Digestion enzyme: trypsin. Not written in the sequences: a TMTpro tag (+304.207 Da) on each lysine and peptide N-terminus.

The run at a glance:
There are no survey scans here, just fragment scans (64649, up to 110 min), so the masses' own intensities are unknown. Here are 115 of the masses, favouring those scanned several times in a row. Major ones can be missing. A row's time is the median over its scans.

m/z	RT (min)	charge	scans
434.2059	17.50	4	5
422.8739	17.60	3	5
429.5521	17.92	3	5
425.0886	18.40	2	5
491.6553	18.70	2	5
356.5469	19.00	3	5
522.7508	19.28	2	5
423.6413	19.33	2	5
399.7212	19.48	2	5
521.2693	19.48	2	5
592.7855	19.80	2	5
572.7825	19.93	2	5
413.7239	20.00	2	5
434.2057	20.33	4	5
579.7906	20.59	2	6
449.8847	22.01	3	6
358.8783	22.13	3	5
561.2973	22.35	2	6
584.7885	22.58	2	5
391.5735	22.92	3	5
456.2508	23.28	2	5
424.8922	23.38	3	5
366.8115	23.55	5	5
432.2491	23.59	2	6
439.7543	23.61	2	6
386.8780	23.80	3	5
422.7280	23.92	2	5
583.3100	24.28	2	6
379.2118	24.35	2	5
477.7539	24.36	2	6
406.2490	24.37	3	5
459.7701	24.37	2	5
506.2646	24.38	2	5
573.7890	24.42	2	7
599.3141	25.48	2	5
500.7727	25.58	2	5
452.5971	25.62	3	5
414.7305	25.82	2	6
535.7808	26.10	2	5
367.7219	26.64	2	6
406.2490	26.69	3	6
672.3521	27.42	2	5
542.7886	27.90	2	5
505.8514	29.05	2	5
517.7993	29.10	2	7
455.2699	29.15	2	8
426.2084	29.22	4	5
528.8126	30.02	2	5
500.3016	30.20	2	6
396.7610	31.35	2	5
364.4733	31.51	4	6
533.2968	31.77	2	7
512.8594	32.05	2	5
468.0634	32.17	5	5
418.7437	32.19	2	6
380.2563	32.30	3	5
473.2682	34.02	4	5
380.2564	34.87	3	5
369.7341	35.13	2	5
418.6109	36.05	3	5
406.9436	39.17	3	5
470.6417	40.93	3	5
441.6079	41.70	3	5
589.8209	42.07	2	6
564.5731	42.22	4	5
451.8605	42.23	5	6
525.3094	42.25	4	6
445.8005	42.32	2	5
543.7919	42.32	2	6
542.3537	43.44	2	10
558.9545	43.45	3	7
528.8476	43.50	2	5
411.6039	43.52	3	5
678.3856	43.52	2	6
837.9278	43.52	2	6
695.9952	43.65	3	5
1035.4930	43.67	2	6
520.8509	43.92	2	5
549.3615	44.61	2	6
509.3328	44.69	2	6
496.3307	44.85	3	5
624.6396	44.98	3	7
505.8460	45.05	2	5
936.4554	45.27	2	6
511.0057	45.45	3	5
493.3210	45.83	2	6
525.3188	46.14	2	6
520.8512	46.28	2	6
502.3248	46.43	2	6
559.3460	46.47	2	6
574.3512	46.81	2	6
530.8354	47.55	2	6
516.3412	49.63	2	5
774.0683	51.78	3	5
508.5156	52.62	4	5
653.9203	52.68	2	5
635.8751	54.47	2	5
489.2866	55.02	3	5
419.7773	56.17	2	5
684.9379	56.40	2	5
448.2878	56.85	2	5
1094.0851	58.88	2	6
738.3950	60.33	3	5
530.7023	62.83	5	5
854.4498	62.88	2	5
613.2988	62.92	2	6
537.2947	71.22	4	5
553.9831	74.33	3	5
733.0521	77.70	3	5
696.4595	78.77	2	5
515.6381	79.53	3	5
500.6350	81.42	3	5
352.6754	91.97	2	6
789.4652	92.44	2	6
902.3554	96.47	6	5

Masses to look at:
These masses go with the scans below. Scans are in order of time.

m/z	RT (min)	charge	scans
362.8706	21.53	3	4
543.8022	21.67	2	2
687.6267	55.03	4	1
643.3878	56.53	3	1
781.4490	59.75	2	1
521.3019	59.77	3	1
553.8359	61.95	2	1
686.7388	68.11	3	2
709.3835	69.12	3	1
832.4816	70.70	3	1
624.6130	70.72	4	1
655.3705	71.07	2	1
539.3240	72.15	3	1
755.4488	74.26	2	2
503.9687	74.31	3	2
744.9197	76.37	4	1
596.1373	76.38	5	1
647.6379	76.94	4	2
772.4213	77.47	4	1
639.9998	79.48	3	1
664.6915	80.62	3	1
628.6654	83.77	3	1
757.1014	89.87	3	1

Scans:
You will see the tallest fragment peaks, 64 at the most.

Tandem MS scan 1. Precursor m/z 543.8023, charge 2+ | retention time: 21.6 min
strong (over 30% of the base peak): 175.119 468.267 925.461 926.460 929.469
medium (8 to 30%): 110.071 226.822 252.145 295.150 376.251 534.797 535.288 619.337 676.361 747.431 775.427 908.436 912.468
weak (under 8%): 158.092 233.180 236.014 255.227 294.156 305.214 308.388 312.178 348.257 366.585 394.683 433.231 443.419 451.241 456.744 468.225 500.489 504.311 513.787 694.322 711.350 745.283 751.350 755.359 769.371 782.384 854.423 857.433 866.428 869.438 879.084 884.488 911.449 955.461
Match: AGADGVHR
Confidence: very strong, 99%
Fragment assignments: 110.071 = imm H | 158.092 = y1-NH3 | 175.119 = y1 | 294.156 = GVH internal | 295.150 = y2-NH3 | 305.214 = tag ion | 312.178 = y2 | 348.257 = a1 | 376.251 = b1 | 451.241 = y4-NH3 | 456.744 = b7²⁺ | 468.267 = y4 | 504.311 = b3 | 534.797 = prec-H2O²⁺ | 535.288 = prec-NH3²⁺ | 619.337 = b4 | 676.361 = b5 | 694.322 = y7-NH3 | 711.350 = y7 | 747.431 = a6 | 775.427 = b6

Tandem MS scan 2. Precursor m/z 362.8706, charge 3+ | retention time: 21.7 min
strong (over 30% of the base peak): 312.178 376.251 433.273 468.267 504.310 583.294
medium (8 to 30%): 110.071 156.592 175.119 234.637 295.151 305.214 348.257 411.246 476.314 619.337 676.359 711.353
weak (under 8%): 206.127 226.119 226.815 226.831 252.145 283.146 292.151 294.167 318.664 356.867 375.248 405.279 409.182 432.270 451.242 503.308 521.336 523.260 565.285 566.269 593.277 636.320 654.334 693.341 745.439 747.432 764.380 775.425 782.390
The same neutral mass as scan 1, in a different charge state and at about the same time. Recurring here: scan 1's b3, b4, b5, b6, y1, y2, y4 and y7.
Match: AGADGVHR
Confidence: very strong, 99%
Fragment assignments: 110.071 = imm H | 156.592 = y2²⁺ | 175.119 = y1 | 206.127 = y3²⁺ | 234.637 = y4²⁺ | 283.146 = y5-H2O²⁺ | 292.151 = y5²⁺ | 294.167 = y2-H2O | 295.151 = y2-NH3 | 305.214 = tag ion | 312.178 = y2 | 318.664 = y6-H2O²⁺ | 348.257 = a1 | 356.867 = prec-H2O³⁺ | 376.251 = b1 | 405.279 = a2 | 409.182 = DGVH internal | 411.246 = y3 | 433.273 = b2 | 451.242 = y4-NH3 | 468.267 = y4 | 476.314 = a3 | 504.310 = b3 | 565.285 = y5-H2O | 566.269 = y5-NH3 | 583.294 = y5 | 619.337 = b4 | 636.320 = y6-H2O | 654.334 = y6 | 676.359 = b5 | 693.341 = y7-H2O | 711.353 = y7 | 747.432 = a6 | 775.425 = b6

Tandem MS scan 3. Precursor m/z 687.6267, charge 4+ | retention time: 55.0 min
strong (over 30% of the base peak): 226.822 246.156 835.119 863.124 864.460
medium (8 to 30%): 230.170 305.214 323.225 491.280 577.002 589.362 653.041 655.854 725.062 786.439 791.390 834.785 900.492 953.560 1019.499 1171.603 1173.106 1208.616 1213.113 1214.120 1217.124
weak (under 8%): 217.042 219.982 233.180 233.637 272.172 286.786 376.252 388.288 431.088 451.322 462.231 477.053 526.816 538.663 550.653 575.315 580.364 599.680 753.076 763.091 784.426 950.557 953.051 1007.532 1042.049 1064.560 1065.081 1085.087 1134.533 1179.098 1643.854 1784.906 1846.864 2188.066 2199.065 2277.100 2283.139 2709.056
Match: ADEKEKDIDSEITDAR
Confidence: very strong, 99%
Fragment assignments: 246.156 = y2 | 305.214 = tag ion | 376.252 = b1 | 462.231 = y4 | 491.280 = b2 | 526.816 = b4²⁺ | 538.663 = b6³⁺ | 575.315 = y5 | 577.002 = b7³⁺ | 653.041 = b9³⁺ | 725.062 = b11³⁺ | 753.076 = y14³⁺ | 791.390 = y7 | 834.785 = b14³⁺ | 835.119 = b14³⁺ isotope | 1019.499 = y9 | 1134.533 = y10

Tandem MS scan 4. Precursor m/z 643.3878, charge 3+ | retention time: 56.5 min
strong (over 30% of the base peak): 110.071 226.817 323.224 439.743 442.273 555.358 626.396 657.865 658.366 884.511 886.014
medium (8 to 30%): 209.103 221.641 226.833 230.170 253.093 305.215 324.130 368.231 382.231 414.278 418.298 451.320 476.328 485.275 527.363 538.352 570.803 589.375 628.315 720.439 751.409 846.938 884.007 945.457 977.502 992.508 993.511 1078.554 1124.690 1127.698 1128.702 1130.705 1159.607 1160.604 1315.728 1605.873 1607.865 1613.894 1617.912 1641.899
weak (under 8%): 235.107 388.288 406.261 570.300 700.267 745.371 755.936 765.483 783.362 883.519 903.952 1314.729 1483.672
Match: LKTPEYVATAAR
Confidence: strong, 90%
Fragment assignments: 305.215 = tag ion | 418.298 = b1 | 476.328 = b3²⁺ | 589.375 = b5²⁺ | 720.439 = b7²⁺ | 751.409 = y7 | 755.936 = y11²⁺ | 977.502 = y9 | 1078.554 = y10

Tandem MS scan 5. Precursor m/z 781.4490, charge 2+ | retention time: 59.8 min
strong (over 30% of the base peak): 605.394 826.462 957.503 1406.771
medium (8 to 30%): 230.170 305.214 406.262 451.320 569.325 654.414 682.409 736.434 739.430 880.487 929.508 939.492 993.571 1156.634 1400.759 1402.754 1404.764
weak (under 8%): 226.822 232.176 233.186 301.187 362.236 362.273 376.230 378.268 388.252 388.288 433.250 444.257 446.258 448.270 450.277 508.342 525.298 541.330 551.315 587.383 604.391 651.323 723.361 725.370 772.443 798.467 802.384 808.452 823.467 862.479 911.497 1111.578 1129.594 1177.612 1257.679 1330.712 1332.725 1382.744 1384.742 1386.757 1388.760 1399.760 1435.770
Match: TYIGSMPGK
Confidence: very strong, 99%
Fragment assignments: 305.214 = tag ion | 378.268 = a1 | 406.262 = b1 | 451.320 = y1 | 508.342 = y2 | 541.330 = a2 | 551.315 = b2-H2O | 569.325 = b2 | 587.383 = y3-H2O | 605.394 = y3 | 654.414 = a3 | 682.409 = b3 | 736.434 = y4 | 739.430 = b4 | 772.443 = prec-H2O²⁺ | 798.467 = a5 | 808.452 = b5-H2O | 823.467 = y5 | 826.462 = b5 | 862.479 = y6-H2O | 880.487 = y6 | 929.508 = a6 | 939.492 = b6-H2O | 957.503 = b6 | 993.571 = y7 | 1111.578 = b8 | 1156.634 = y8

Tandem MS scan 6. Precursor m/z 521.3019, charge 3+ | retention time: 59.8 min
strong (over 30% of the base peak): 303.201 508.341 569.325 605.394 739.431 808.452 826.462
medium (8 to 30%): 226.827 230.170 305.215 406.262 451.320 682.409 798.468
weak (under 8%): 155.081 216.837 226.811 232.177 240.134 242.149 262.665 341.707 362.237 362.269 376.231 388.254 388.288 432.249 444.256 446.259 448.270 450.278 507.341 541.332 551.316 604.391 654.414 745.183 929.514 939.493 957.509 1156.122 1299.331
Same neutral mass as scan 5, at another charge and at about the same time. The peaks in common include that scan's b2, b3, b4, b5, b6, y1, y2 and y3.
Match: TYIGSMPGK
Confidence: very strong, 99%
Fragment assignments: 155.081 = PG internal | 303.201 = y3²⁺ | 305.215 = tag ion | 406.262 = b1 | 451.320 = y1 | 508.341 = y2 | 541.332 = a2 | 551.316 = b2-H2O | 569.325 = b2 | 605.394 = y3 | 654.414 = a3 | 682.409 = b3 | 739.431 = b4 | 798.468 = a5 | 808.452 = b5-H2O | 826.462 = b5 | 929.514 = a6 | 939.493 = b6-H2O | 957.509 = b6

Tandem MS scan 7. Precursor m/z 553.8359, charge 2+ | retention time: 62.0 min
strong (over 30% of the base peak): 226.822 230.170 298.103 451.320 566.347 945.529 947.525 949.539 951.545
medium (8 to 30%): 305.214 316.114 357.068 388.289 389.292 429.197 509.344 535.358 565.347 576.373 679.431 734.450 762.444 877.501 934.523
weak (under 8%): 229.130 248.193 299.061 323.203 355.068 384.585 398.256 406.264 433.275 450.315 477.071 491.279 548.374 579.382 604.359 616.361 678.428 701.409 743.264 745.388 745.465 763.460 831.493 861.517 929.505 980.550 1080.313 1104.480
Match: TLGWVAR
Confidence: weak, 55%
Fragment assignments: 229.130 = y2-NH3 | 305.214 = tag ion | 406.264 = b1 | 548.374 = a3 | 576.373 = b3 | 701.409 = y6 | 734.450 = a4 | 762.444 = b4 | 861.517 = b5

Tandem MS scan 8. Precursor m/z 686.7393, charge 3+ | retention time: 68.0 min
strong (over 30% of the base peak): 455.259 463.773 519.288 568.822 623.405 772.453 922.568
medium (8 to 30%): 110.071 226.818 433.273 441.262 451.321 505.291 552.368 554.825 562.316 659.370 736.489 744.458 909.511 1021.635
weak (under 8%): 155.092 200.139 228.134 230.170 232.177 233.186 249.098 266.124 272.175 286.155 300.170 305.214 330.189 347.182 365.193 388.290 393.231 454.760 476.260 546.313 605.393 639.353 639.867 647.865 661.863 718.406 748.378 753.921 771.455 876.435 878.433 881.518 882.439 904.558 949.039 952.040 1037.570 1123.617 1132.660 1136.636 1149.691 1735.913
Match: QEPLHQVWLATK
Confidence: very strong, 99%
Fragment assignments: 110.071 = imm H | 200.139 = QV-CO internal | 228.134 = QV internal | 266.124 = HQ internal | 272.175 = WL-CO internal | 286.155 = VW internal | 300.170 = WL internal | 305.214 = tag ion | 365.193 = HQV internal | 433.273 = b1 | 451.321 = y1 | 455.259 = b5²⁺ | 476.260 = PLHQ internal | 519.288 = b6²⁺ | 552.368 = y2 | 562.316 = b2 | 568.822 = b7²⁺ | 605.393 = y3-H2O | 623.405 = y3 | 659.370 = b3 | 661.863 = b8²⁺ | 718.406 = b9²⁺ | 736.489 = y4 | 744.458 = a4 | 753.921 = b10²⁺ | 772.453 = b4 | 881.518 = a5 | 904.558 = y5-H2O | 909.511 = b5 | 922.568 = y5 | 1021.635 = y6 | 1037.570 = b6 | 1132.660 = y7-NH3 | 1136.636 = b7 | 1149.691 = y7

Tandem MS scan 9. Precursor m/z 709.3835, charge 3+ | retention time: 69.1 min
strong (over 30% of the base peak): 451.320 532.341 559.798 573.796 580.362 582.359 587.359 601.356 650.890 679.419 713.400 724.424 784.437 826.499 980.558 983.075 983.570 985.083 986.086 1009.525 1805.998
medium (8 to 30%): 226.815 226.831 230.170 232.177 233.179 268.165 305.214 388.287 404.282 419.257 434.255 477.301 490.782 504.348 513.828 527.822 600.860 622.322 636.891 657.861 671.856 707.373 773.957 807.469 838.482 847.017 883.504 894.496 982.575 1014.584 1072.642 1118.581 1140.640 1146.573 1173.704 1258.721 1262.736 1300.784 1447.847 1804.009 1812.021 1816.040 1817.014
Match: NIFQSDHPVAMMK
Confidence: very strong, 99%
Fragment assignments: 268.165 = PVA internal | 305.214 = tag ion | 419.257 = b1 | 451.320 = y1 | 490.782 = y6²⁺ | 504.348 = a2 | 532.341 = b2 | 573.796 = b7²⁺ | 582.359 = y2 | 622.322 = b8²⁺ | 671.856 = b9²⁺ | 707.373 = b10²⁺ | 713.400 = y3 | 784.437 = y4 | 807.469 = b4 | 883.504 = y5 | 894.496 = b5 | 980.558 = y6 | 1009.525 = b6

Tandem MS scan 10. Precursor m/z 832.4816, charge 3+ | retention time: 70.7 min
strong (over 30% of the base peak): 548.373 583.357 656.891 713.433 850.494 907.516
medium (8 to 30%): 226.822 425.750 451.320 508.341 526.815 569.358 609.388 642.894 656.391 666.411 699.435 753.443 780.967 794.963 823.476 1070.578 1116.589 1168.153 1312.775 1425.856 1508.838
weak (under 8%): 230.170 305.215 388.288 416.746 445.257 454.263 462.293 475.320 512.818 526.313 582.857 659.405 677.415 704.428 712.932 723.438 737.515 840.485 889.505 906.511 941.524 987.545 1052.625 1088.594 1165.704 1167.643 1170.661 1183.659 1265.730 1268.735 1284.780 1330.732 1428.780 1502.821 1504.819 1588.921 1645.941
Match: KGEELFLYGPSGTGK
Confidence: very strong, 99%
Fragment assignments: 305.215 = tag ion | 416.746 = y6-H2O²⁺ | 425.750 = y6²⁺ | 445.257 = y7-H2O²⁺ | 451.320 = y1 | 454.263 = y7²⁺ | 462.293 = b3²⁺ | 508.341 = y2 | 526.815 = b4²⁺ | 583.357 = b5²⁺ | 609.388 = y3 | 656.891 = b6²⁺ | 666.411 = y4 | 704.428 = b7-H2O²⁺ | 713.433 = b7²⁺ | 737.515 = b1 | 753.443 = y5 | 794.963 = b8²⁺ | 823.476 = b9²⁺ | 850.494 = y6 | 889.505 = y7-H2O | 906.511 = b11-H2O²⁺ | 907.516 = y7 | 1052.625 = b4 | 1070.578 = y8 | 1165.704 = b5 | 1183.659 = y9 | 1284.780 = a6 | 1312.775 = b6 | 1330.732 = y10 | 1425.856 = b7 | 1588.921 = b8 | 1645.941 = b9
Another precursor seems to contribute: GLTFTYEPK/2 at m/z 832.48, with 475.320 = b2 | 548.373 = y2 | 677.415 = y3 | 723.438 = b4 | 941.524 = y5 | 987.545 = b6 | 1088.594 = y6 | 1116.589 = b7

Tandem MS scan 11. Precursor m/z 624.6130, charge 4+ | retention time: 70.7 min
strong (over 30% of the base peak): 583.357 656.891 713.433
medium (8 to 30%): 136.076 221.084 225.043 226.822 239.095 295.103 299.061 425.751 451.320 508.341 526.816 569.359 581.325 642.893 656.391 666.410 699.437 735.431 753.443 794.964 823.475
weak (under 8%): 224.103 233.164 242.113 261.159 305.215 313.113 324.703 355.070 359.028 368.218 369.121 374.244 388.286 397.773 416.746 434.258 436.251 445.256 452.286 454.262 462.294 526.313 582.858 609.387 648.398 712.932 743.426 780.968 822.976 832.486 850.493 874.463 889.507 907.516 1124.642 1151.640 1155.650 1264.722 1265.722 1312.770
The same neutral mass as scan 10, at another charge and at about the same time. Recurring here: scan 10's y2, y3, y4, y5, y6, y6²⁺, y7 and y7²⁺.
Match: KGEELFLYGPSGTGK
Confidence: very strong, 99%
Fragment assignments: 136.076 = imm Y | 224.103 = GPS-H2O internal | 233.164 = LF-CO internal | 242.113 = GPS internal | 261.159 = LF internal | 305.215 = tag ion | 324.703 = y4-H2O²⁺ | 368.218 = y5-H2O²⁺ | 374.244 = LFL internal | 397.773 = b2²⁺ | 416.746 = y6-H2O²⁺ | 425.751 = y6²⁺ | 445.256 = y7-H2O²⁺ | 451.320 = y1 | 454.262 = y7²⁺ | 462.294 = b3²⁺ | 508.341 = y2 | 526.816 = b4²⁺ | 583.357 = b5²⁺ | 609.387 = y3 | 648.398 = y4-H2O | 656.891 = b6²⁺ | 666.410 = y4 | 713.433 = b7²⁺ | 735.431 = y5-H2O | 753.443 = y5 | 794.964 = b8²⁺ | 823.475 = b9²⁺ | 832.486 = y6-H2O | 850.493 = y6 | 889.507 = y7-H2O | 907.516 = y7 | 1312.770 = b6

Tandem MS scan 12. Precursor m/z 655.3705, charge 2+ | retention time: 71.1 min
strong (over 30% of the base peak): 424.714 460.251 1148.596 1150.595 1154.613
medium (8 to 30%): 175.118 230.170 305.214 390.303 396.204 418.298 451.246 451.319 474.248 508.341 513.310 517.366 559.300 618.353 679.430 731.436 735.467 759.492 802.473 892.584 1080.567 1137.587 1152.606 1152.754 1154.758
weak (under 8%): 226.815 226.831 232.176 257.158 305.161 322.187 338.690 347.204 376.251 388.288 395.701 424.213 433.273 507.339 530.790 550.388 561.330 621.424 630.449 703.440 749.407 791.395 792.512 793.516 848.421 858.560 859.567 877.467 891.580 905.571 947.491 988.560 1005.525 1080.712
Match: QQGLAWFR
Confidence: strong, 90%
Fragment assignments: 175.118 = y1 | 305.161 = y2-NH3 | 305.214 = tag ion | 322.187 = y2 | 433.273 = b1 | 561.330 = b2 | 618.353 = b3 | 703.440 = a4 | 731.436 = b4 | 749.407 = y6 | 802.473 = b5 | 877.467 = y7 | 988.560 = b6

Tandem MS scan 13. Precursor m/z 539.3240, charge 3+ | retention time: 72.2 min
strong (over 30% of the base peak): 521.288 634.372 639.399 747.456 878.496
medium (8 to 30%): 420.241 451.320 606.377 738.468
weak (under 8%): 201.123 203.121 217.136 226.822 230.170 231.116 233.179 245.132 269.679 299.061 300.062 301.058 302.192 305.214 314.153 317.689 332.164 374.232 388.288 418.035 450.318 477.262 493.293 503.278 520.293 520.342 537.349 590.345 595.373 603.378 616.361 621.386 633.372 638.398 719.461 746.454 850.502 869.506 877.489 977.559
Match: DTILMVTSK
Confidence: very strong, 99%
Fragment assignments: 201.123 = VT internal | 203.121 = MV-CO internal | 217.136 = LM-CO internal | 231.116 = MV internal | 245.132 = LM internal | 269.679 = y2²⁺ | 305.214 = tag ion | 314.153 = MVT-H2O internal | 332.164 = MVT internal | 420.241 = b1 | 451.320 = y1 | 493.293 = a2 | 503.278 = b2-H2O | 520.342 = y2-H2O | 521.288 = b2 | 606.377 = a3 | 616.361 = b3-H2O | 621.386 = y3-H2O | 634.372 = b3 | 639.399 = y3 | 719.461 = a4 | 738.468 = y4 | 747.456 = b4 | 850.502 = a5 | 869.506 = y5 | 878.496 = b5 | 977.559 = b6

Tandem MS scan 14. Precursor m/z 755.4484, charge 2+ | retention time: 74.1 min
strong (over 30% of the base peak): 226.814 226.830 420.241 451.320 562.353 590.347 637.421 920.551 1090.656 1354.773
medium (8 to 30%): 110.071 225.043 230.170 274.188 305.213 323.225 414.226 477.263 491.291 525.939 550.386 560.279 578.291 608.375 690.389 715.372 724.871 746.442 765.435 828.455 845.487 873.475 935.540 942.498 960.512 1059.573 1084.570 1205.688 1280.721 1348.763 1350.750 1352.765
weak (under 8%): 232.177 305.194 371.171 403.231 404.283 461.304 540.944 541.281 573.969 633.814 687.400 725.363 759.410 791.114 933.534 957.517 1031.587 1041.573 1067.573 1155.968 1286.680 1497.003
Match: DGLPWSVK
Confidence: very strong, 99%
Fragment assignments: 305.213 = tag ion | 371.171 = PWS internal | 420.241 = b1 | 451.320 = y1 | 477.263 = b2 | 550.386 = y2 | 562.353 = a3 | 590.347 = b3 | 637.421 = y3 | 687.400 = b4 | 746.442 = prec-H2O²⁺ | 845.487 = a5 | 873.475 = b5 | 920.551 = y5 | 942.498 = b6-H2O | 960.512 = b6 | 1031.587 = a7 | 1041.573 = b7-H2O | 1059.573 = b7 | 1090.656 = y7

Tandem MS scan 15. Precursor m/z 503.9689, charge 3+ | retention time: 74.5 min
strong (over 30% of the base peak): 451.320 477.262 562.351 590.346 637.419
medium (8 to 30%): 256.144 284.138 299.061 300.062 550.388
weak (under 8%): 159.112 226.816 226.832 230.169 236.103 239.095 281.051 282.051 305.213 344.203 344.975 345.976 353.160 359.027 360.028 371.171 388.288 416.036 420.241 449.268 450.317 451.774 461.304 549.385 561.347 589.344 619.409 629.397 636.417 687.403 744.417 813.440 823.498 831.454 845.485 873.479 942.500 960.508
Same neutral mass as scan 14, in a different charge state and at about the same time. Recurring here: that scan's b2, b3, b4, b5, b6, y1, y2 and y3.
Match: DGLPWSVK
Confidence: very strong, 99%
Fragment assignments: 256.144 = PW-CO internal | 284.138 = PW internal | 305.213 = tag ion | 353.160 = PWS-H2O internal | 371.171 = PWS internal | 420.241 = b1 | 449.268 = a2 | 451.320 = y1 | 451.774 = y5-H2O²⁺ | 477.262 = b2 | 550.388 = y2 | 562.351 = a3 | 590.346 = b3 | 619.409 = y3-H2O | 637.419 = y3 | 687.403 = b4 | 823.498 = y4 | 845.485 = a5 | 873.479 = b5 | 942.500 = b6-H2O | 960.508 = b6

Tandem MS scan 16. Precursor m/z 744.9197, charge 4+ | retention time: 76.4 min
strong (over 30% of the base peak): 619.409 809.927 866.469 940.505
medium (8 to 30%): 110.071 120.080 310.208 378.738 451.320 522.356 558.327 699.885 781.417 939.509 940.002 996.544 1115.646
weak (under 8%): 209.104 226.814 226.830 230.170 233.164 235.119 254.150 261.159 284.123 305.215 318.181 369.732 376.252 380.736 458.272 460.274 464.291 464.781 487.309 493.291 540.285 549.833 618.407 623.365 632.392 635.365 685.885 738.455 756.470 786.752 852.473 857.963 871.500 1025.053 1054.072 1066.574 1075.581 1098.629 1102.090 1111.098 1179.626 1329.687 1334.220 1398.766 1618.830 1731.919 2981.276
Match: ALRDQLNPGEYGLFLGTAHPAK
Confidence: very strong, 99%
Fragment assignments: 110.071 = imm H | 120.080 = imm F | 209.104 = AH internal | 233.164 = LF-CO internal | 235.119 = HP internal | 261.159 = LF internal | 284.123 = PGE internal | 305.215 = tag ion | 310.208 = y3²⁺ | 318.181 = GLF internal | 376.252 = b1 | 378.738 = y4²⁺ | 380.736 = b4²⁺ | 451.320 = y1 | 464.781 = y6²⁺ | 493.291 = y7²⁺ | 522.356 = y2 | 549.833 = y8²⁺ | 558.327 = b7²⁺ | 619.409 = y3 | 623.365 = y9²⁺ | 635.365 = b9²⁺ | 699.885 = b10²⁺ | 738.455 = y4-H2O | 756.470 = y4 | 781.417 = b11²⁺ | 786.752 = b19³⁺ | 809.927 = b12²⁺ | 857.963 = b13-NH3²⁺ | 866.469 = b13²⁺ | 871.500 = b5-NH3 | 940.002 = b14²⁺ | 940.505 = b14²⁺ isotope | 996.544 = b15²⁺ | 1025.053 = b16²⁺ | 1066.574 = b17-H2O²⁺ | 1075.581 = b17²⁺ | 1098.629 = b7-NH3 | 1102.090 = b18-H2O²⁺ | 1111.098 = b18²⁺ | 1115.646 = b7 | 1179.626 = b19²⁺ | 1398.766 = b10 | 1731.919 = b13

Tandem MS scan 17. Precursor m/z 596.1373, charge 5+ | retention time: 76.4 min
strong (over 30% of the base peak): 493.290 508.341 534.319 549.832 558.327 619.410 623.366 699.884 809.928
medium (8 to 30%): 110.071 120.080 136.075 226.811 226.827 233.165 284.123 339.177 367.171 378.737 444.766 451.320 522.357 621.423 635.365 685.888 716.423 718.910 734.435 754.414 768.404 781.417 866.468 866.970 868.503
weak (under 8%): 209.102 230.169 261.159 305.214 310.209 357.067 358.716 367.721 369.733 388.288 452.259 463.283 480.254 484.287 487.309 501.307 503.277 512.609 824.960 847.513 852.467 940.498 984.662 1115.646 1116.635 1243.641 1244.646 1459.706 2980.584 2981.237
The same neutral mass as scan 16, in a different charge state and at about the same time. The peaks in common include that scan's y1, y2, y3, y3²⁺, y4²⁺, y7²⁺, y8²⁺ and y9²⁺.
Match: ALRDQLNPGEYGLFLGTAHPAK
Confidence: very strong, 99%
Fragment assignments: 110.071 = imm H | 120.080 = imm F | 136.075 = imm Y | 209.102 = AH internal | 233.165 = LF-CO internal | 261.159 = LF internal | 284.123 = PGE internal | 305.214 = tag ion | 310.209 = y3²⁺ | 367.171 = GTAH internal | 378.737 = y4²⁺ | 444.766 = b5²⁺ | 451.320 = y1 | 484.287 = y7-H2O²⁺ | 493.290 = y7²⁺ | 501.307 = b6²⁺ | 522.357 = y2 | 549.832 = y8²⁺ | 558.327 = b7²⁺ | 619.410 = y3 | 623.366 = y9²⁺ | 635.365 = b9²⁺ | 699.884 = b10²⁺ | 781.417 = b11²⁺ | 809.928 = b12²⁺ | 866.468 = b13²⁺ | 866.970 = b13²⁺ isotope | 1115.646 = b7

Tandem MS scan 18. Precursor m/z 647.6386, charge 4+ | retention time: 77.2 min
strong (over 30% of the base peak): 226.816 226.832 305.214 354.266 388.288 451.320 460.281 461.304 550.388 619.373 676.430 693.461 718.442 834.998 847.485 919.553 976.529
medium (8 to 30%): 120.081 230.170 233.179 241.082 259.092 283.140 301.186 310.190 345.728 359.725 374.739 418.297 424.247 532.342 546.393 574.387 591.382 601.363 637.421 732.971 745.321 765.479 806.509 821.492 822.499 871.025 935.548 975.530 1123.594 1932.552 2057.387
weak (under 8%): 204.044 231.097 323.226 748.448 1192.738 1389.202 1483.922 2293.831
Match: INSVEEFIKPGQSVK
Confidence: very strong, 99%
Fragment assignments: 120.081 = imm F | 231.097 = EE-CO internal | 241.082 = EE-H2O internal | 259.092 = EE internal | 283.140 = PGQ internal | 305.214 = tag ion | 418.297 = b1 | 451.320 = y1 | 460.281 = y6²⁺ | 532.342 = b2 | 546.393 = IK internal | 550.388 = y2 | 591.382 = a3 | 601.363 = b3-H2O | 619.373 = b3 | 637.421 = y3 | 676.430 = y7²⁺ | 693.461 = FIK internal | 718.442 = b4 | 732.971 = y8²⁺ | 748.448 = y4-NH3 | 765.479 = y4 | 806.509 = y9²⁺ | 822.499 = y5 | 834.998 = b9²⁺ | 847.485 = b5 | 871.025 = y10²⁺ | 919.553 = y6 | 935.548 = y11²⁺ | 976.529 = b6 | 1123.594 = b7

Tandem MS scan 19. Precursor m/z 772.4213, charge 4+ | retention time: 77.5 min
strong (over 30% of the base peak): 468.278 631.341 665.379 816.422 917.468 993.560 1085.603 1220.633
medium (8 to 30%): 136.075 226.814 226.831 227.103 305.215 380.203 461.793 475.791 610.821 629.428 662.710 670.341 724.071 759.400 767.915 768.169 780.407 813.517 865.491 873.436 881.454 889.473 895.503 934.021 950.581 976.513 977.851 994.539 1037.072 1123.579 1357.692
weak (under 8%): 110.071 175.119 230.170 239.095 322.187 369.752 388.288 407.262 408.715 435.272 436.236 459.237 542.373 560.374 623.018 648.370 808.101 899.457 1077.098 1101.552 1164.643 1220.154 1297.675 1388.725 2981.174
Match: YYQGTPSPVKHPELTDMVIFR
Confidence: very strong, 99%
Fragment assignments: 110.071 = imm H | 136.075 = imm Y | 175.119 = y1 | 227.103 = PE internal | 305.215 = tag ion | 322.187 = y2 | 435.272 = y3 | 468.278 = b1 | 610.821 = y10²⁺ | 623.018 = b11³⁺ | 629.428 = PVK internal | 631.341 = b2 | 662.710 = y14³⁺ | 665.379 = y5 | 670.341 = y11-H2O²⁺ | 724.071 = y16³⁺ | 759.400 = b3 | 767.915 = prec-H2O⁴⁺ | 768.169 = prec-NH3⁴⁺ | 780.407 = y6 | 808.101 = b16³⁺ | 813.517 = PSPVK internal | 816.422 = b4 | 865.491 = b10²⁺ | 881.454 = y7 | 889.473 = a5 | 895.503 = y12²⁺ | 899.457 = b5-H2O | 917.468 = b5 | 934.021 = b11²⁺ | 993.560 = y14²⁺ | 994.539 = y8 | 1037.072 = y15²⁺ | 1077.098 = y16-NH3²⁺ | 1085.603 = y16²⁺ | 1101.552 = b7 | 1123.579 = y9 | 1164.643 = y18²⁺ | 1220.154 = y19-NH3²⁺ | 1220.633 = y10 | 1297.675 = b9 | 1357.692 = y11

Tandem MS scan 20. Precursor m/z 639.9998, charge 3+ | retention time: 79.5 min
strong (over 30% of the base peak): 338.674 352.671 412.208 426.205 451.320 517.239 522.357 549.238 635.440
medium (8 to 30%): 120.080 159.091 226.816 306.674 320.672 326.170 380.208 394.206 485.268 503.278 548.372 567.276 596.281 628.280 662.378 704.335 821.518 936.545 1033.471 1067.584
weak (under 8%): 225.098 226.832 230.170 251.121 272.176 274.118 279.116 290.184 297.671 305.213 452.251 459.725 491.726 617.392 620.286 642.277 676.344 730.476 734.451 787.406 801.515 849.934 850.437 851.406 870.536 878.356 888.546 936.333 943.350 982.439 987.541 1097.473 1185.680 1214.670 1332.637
Match: M(ox)DHFMDWLAK
Confidence: very strong, 99%
Fragment assignments: 120.080 = imm F | 159.091 = imm W | 251.121 = FM-CO internal | 279.116 = FM internal | 305.213 = tag ion | 352.671 = b3²⁺ | 426.205 = b4²⁺ | 451.320 = y1 | 452.251 = b1 | 491.726 = b5²⁺ | 503.278 = b2-CH4SO | 522.357 = y2 | 549.238 = b6²⁺ | 567.276 = b2 | 635.440 = y3 | 642.277 = b7²⁺ | 676.344 = a3 | 704.335 = b3 | 787.406 = b4-CH4SO | 821.518 = y4 | 851.406 = b4 | 936.545 = y5 | 982.439 = b5 | 1033.471 = b6-CH4SO | 1067.584 = y6 | 1097.473 = b6 | 1332.637 = b8-CH4SO
Another precursor seems to contribute: QAGTPIDVVWPK/3 at m/z 640.38, with 548.372 = y2 | 662.378 = b4 | 734.451 = y3 | 987.541 = b7 | 1185.680 = b9

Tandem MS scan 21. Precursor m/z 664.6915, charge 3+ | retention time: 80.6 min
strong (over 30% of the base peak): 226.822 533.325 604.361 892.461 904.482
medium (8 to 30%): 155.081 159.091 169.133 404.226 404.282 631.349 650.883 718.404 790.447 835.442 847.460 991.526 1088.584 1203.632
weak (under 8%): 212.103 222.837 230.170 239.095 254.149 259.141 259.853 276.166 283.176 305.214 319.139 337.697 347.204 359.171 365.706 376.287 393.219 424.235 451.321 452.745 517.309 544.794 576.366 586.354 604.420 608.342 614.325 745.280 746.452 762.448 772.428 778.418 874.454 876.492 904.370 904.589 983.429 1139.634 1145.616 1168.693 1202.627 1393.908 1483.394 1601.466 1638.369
Match: VEAWGGPVGGFNLGATR
Confidence: very strong, 99%
Fragment assignments: 155.081 = GP internal | 159.091 = imm W | 212.103 = GGP internal | 254.149 = GPV internal | 259.141 = y2-NH3 | 276.166 = y2 | 305.214 = tag ion | 319.139 = GFN internal | 347.204 = y3 | 376.287 = a1 | 404.226 = y4 | 404.282 = b1 | 517.309 = y5 | 533.325 = b2 | 544.794 = y11²⁺ | 576.366 = a3 | 586.354 = b3-H2O | 604.361 = b3 | 614.325 = y6-NH3 | 631.349 = y6 | 762.448 = a4 | 772.428 = b4-H2O | 778.418 = y7 | 790.447 = b4 | 835.442 = y8 | 847.460 = b5 | 874.454 = y9-H2O | 876.492 = a6 | 892.461 = y9 | 904.482 = b6 | 991.526 = y10 | 1088.584 = y11 | 1145.616 = y12 | 1202.627 = y13 | 1203.632 = y13 isotope

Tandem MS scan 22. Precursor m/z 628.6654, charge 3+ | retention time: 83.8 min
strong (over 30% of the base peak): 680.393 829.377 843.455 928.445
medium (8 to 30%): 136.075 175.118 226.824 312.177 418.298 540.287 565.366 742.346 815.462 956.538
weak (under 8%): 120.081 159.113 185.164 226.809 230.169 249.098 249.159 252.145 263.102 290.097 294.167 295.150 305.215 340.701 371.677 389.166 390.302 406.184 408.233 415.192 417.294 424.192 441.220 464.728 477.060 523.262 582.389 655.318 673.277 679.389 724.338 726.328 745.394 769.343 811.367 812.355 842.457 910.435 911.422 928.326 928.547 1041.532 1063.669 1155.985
Match: IFDYLVSSDVEHR
Confidence: very strong, 99%
Fragment assignments: 120.081 = imm F | 136.075 = imm Y | 175.118 = y1 | 263.102 = FD internal | 290.097 = SSD internal | 294.167 = y2-H2O | 295.150 = y2-NH3 | 305.215 = tag ion | 312.177 = y2 | 371.677 = y6²⁺ | 389.166 = VSSD internal | 390.302 = a1 | 406.184 = y7-H2O²⁺ | 415.192 = y7²⁺ | 418.298 = b1 | 424.192 = y3-NH3 | 441.220 = y3 | 464.728 = y8²⁺ | 523.262 = y4-NH3 | 540.287 = y4 | 565.366 = b2 | 655.318 = y5 | 680.393 = b3 | 724.338 = y6-H2O | 742.346 = y6 | 811.367 = y7-H2O | 812.355 = y7-NH3 | 815.462 = a4 | 829.377 = y7 | 843.455 = b4 | 910.435 = y8-H2O | 911.422 = y8-NH3 | 928.445 = y8 | 928.547 = a5 | 956.538 = b5 | 1041.532 = y9

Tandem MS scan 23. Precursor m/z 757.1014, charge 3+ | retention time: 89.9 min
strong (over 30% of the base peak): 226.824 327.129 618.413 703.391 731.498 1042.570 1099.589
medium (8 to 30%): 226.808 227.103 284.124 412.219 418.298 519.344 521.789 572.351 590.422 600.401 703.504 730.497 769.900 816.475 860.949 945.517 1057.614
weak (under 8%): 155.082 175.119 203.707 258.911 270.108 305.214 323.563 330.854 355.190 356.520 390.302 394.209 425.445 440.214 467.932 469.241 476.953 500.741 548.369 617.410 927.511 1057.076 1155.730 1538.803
Match: LTVIPGDGIGPEIMAQVVR
Confidence: very strong, 99%
Fragment assignments: 155.082 = PG internal | 175.119 = y1 | 227.103 = PE internal | 270.108 = PGD internal | 284.124 = GPE internal | 305.214 = tag ion | 327.129 = PGDG internal | 390.302 = a1 | 418.298 = b1 | 440.214 = PGDGI internal | 519.344 = b2 | 521.789 = y9²⁺ | 572.351 = y5 | 590.422 = a3 | 600.401 = b3-H2O | 618.413 = b3 | 703.391 = y6 | 703.504 = a4 | 731.498 = b4 | 769.900 = y15²⁺ | 816.475 = y7 | 927.511 = y8-H2O | 945.517 = y8 | 1042.570 = y9 | 1057.614 = b8 | 1099.589 = y10 | 1538.803 = y15

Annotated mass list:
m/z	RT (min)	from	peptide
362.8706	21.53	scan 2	AGADGVHR
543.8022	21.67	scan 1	AGADGVHR
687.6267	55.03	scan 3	ADEKEKDIDSEITDAR
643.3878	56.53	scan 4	LKTPEYVATAAR
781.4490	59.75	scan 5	TYIGSMPGK
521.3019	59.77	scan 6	TYIGSMPGK
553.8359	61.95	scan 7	TLGWVAR (uncertain)
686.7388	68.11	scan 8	QEPLHQVWLATK
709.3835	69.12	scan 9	NIFQSDHPVAMMK
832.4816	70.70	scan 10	KGEELFLYGPSGTGK
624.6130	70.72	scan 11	KGEELFLYGPSGTGK
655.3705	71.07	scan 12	QQGLAWFR
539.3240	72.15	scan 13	DTILMVTSK
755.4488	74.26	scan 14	DGLPWSVK
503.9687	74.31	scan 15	DGLPWSVK
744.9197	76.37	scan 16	ALRDQLNPGEYGLFLGTAHPAK
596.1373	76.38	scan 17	ALRDQLNPGEYGLFLGTAHPAK
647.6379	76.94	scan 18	INSVEEFIKPGQSVK
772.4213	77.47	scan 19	YYQGTPSPVKHPELTDMVIFR
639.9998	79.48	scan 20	M(ox)DHFMDWLAK
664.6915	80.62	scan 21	VEAWGGPVGGFNLGATR
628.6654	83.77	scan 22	IFDYLVSSDVEHR
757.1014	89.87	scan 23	LTVIPGDGIGPEIMAQVVR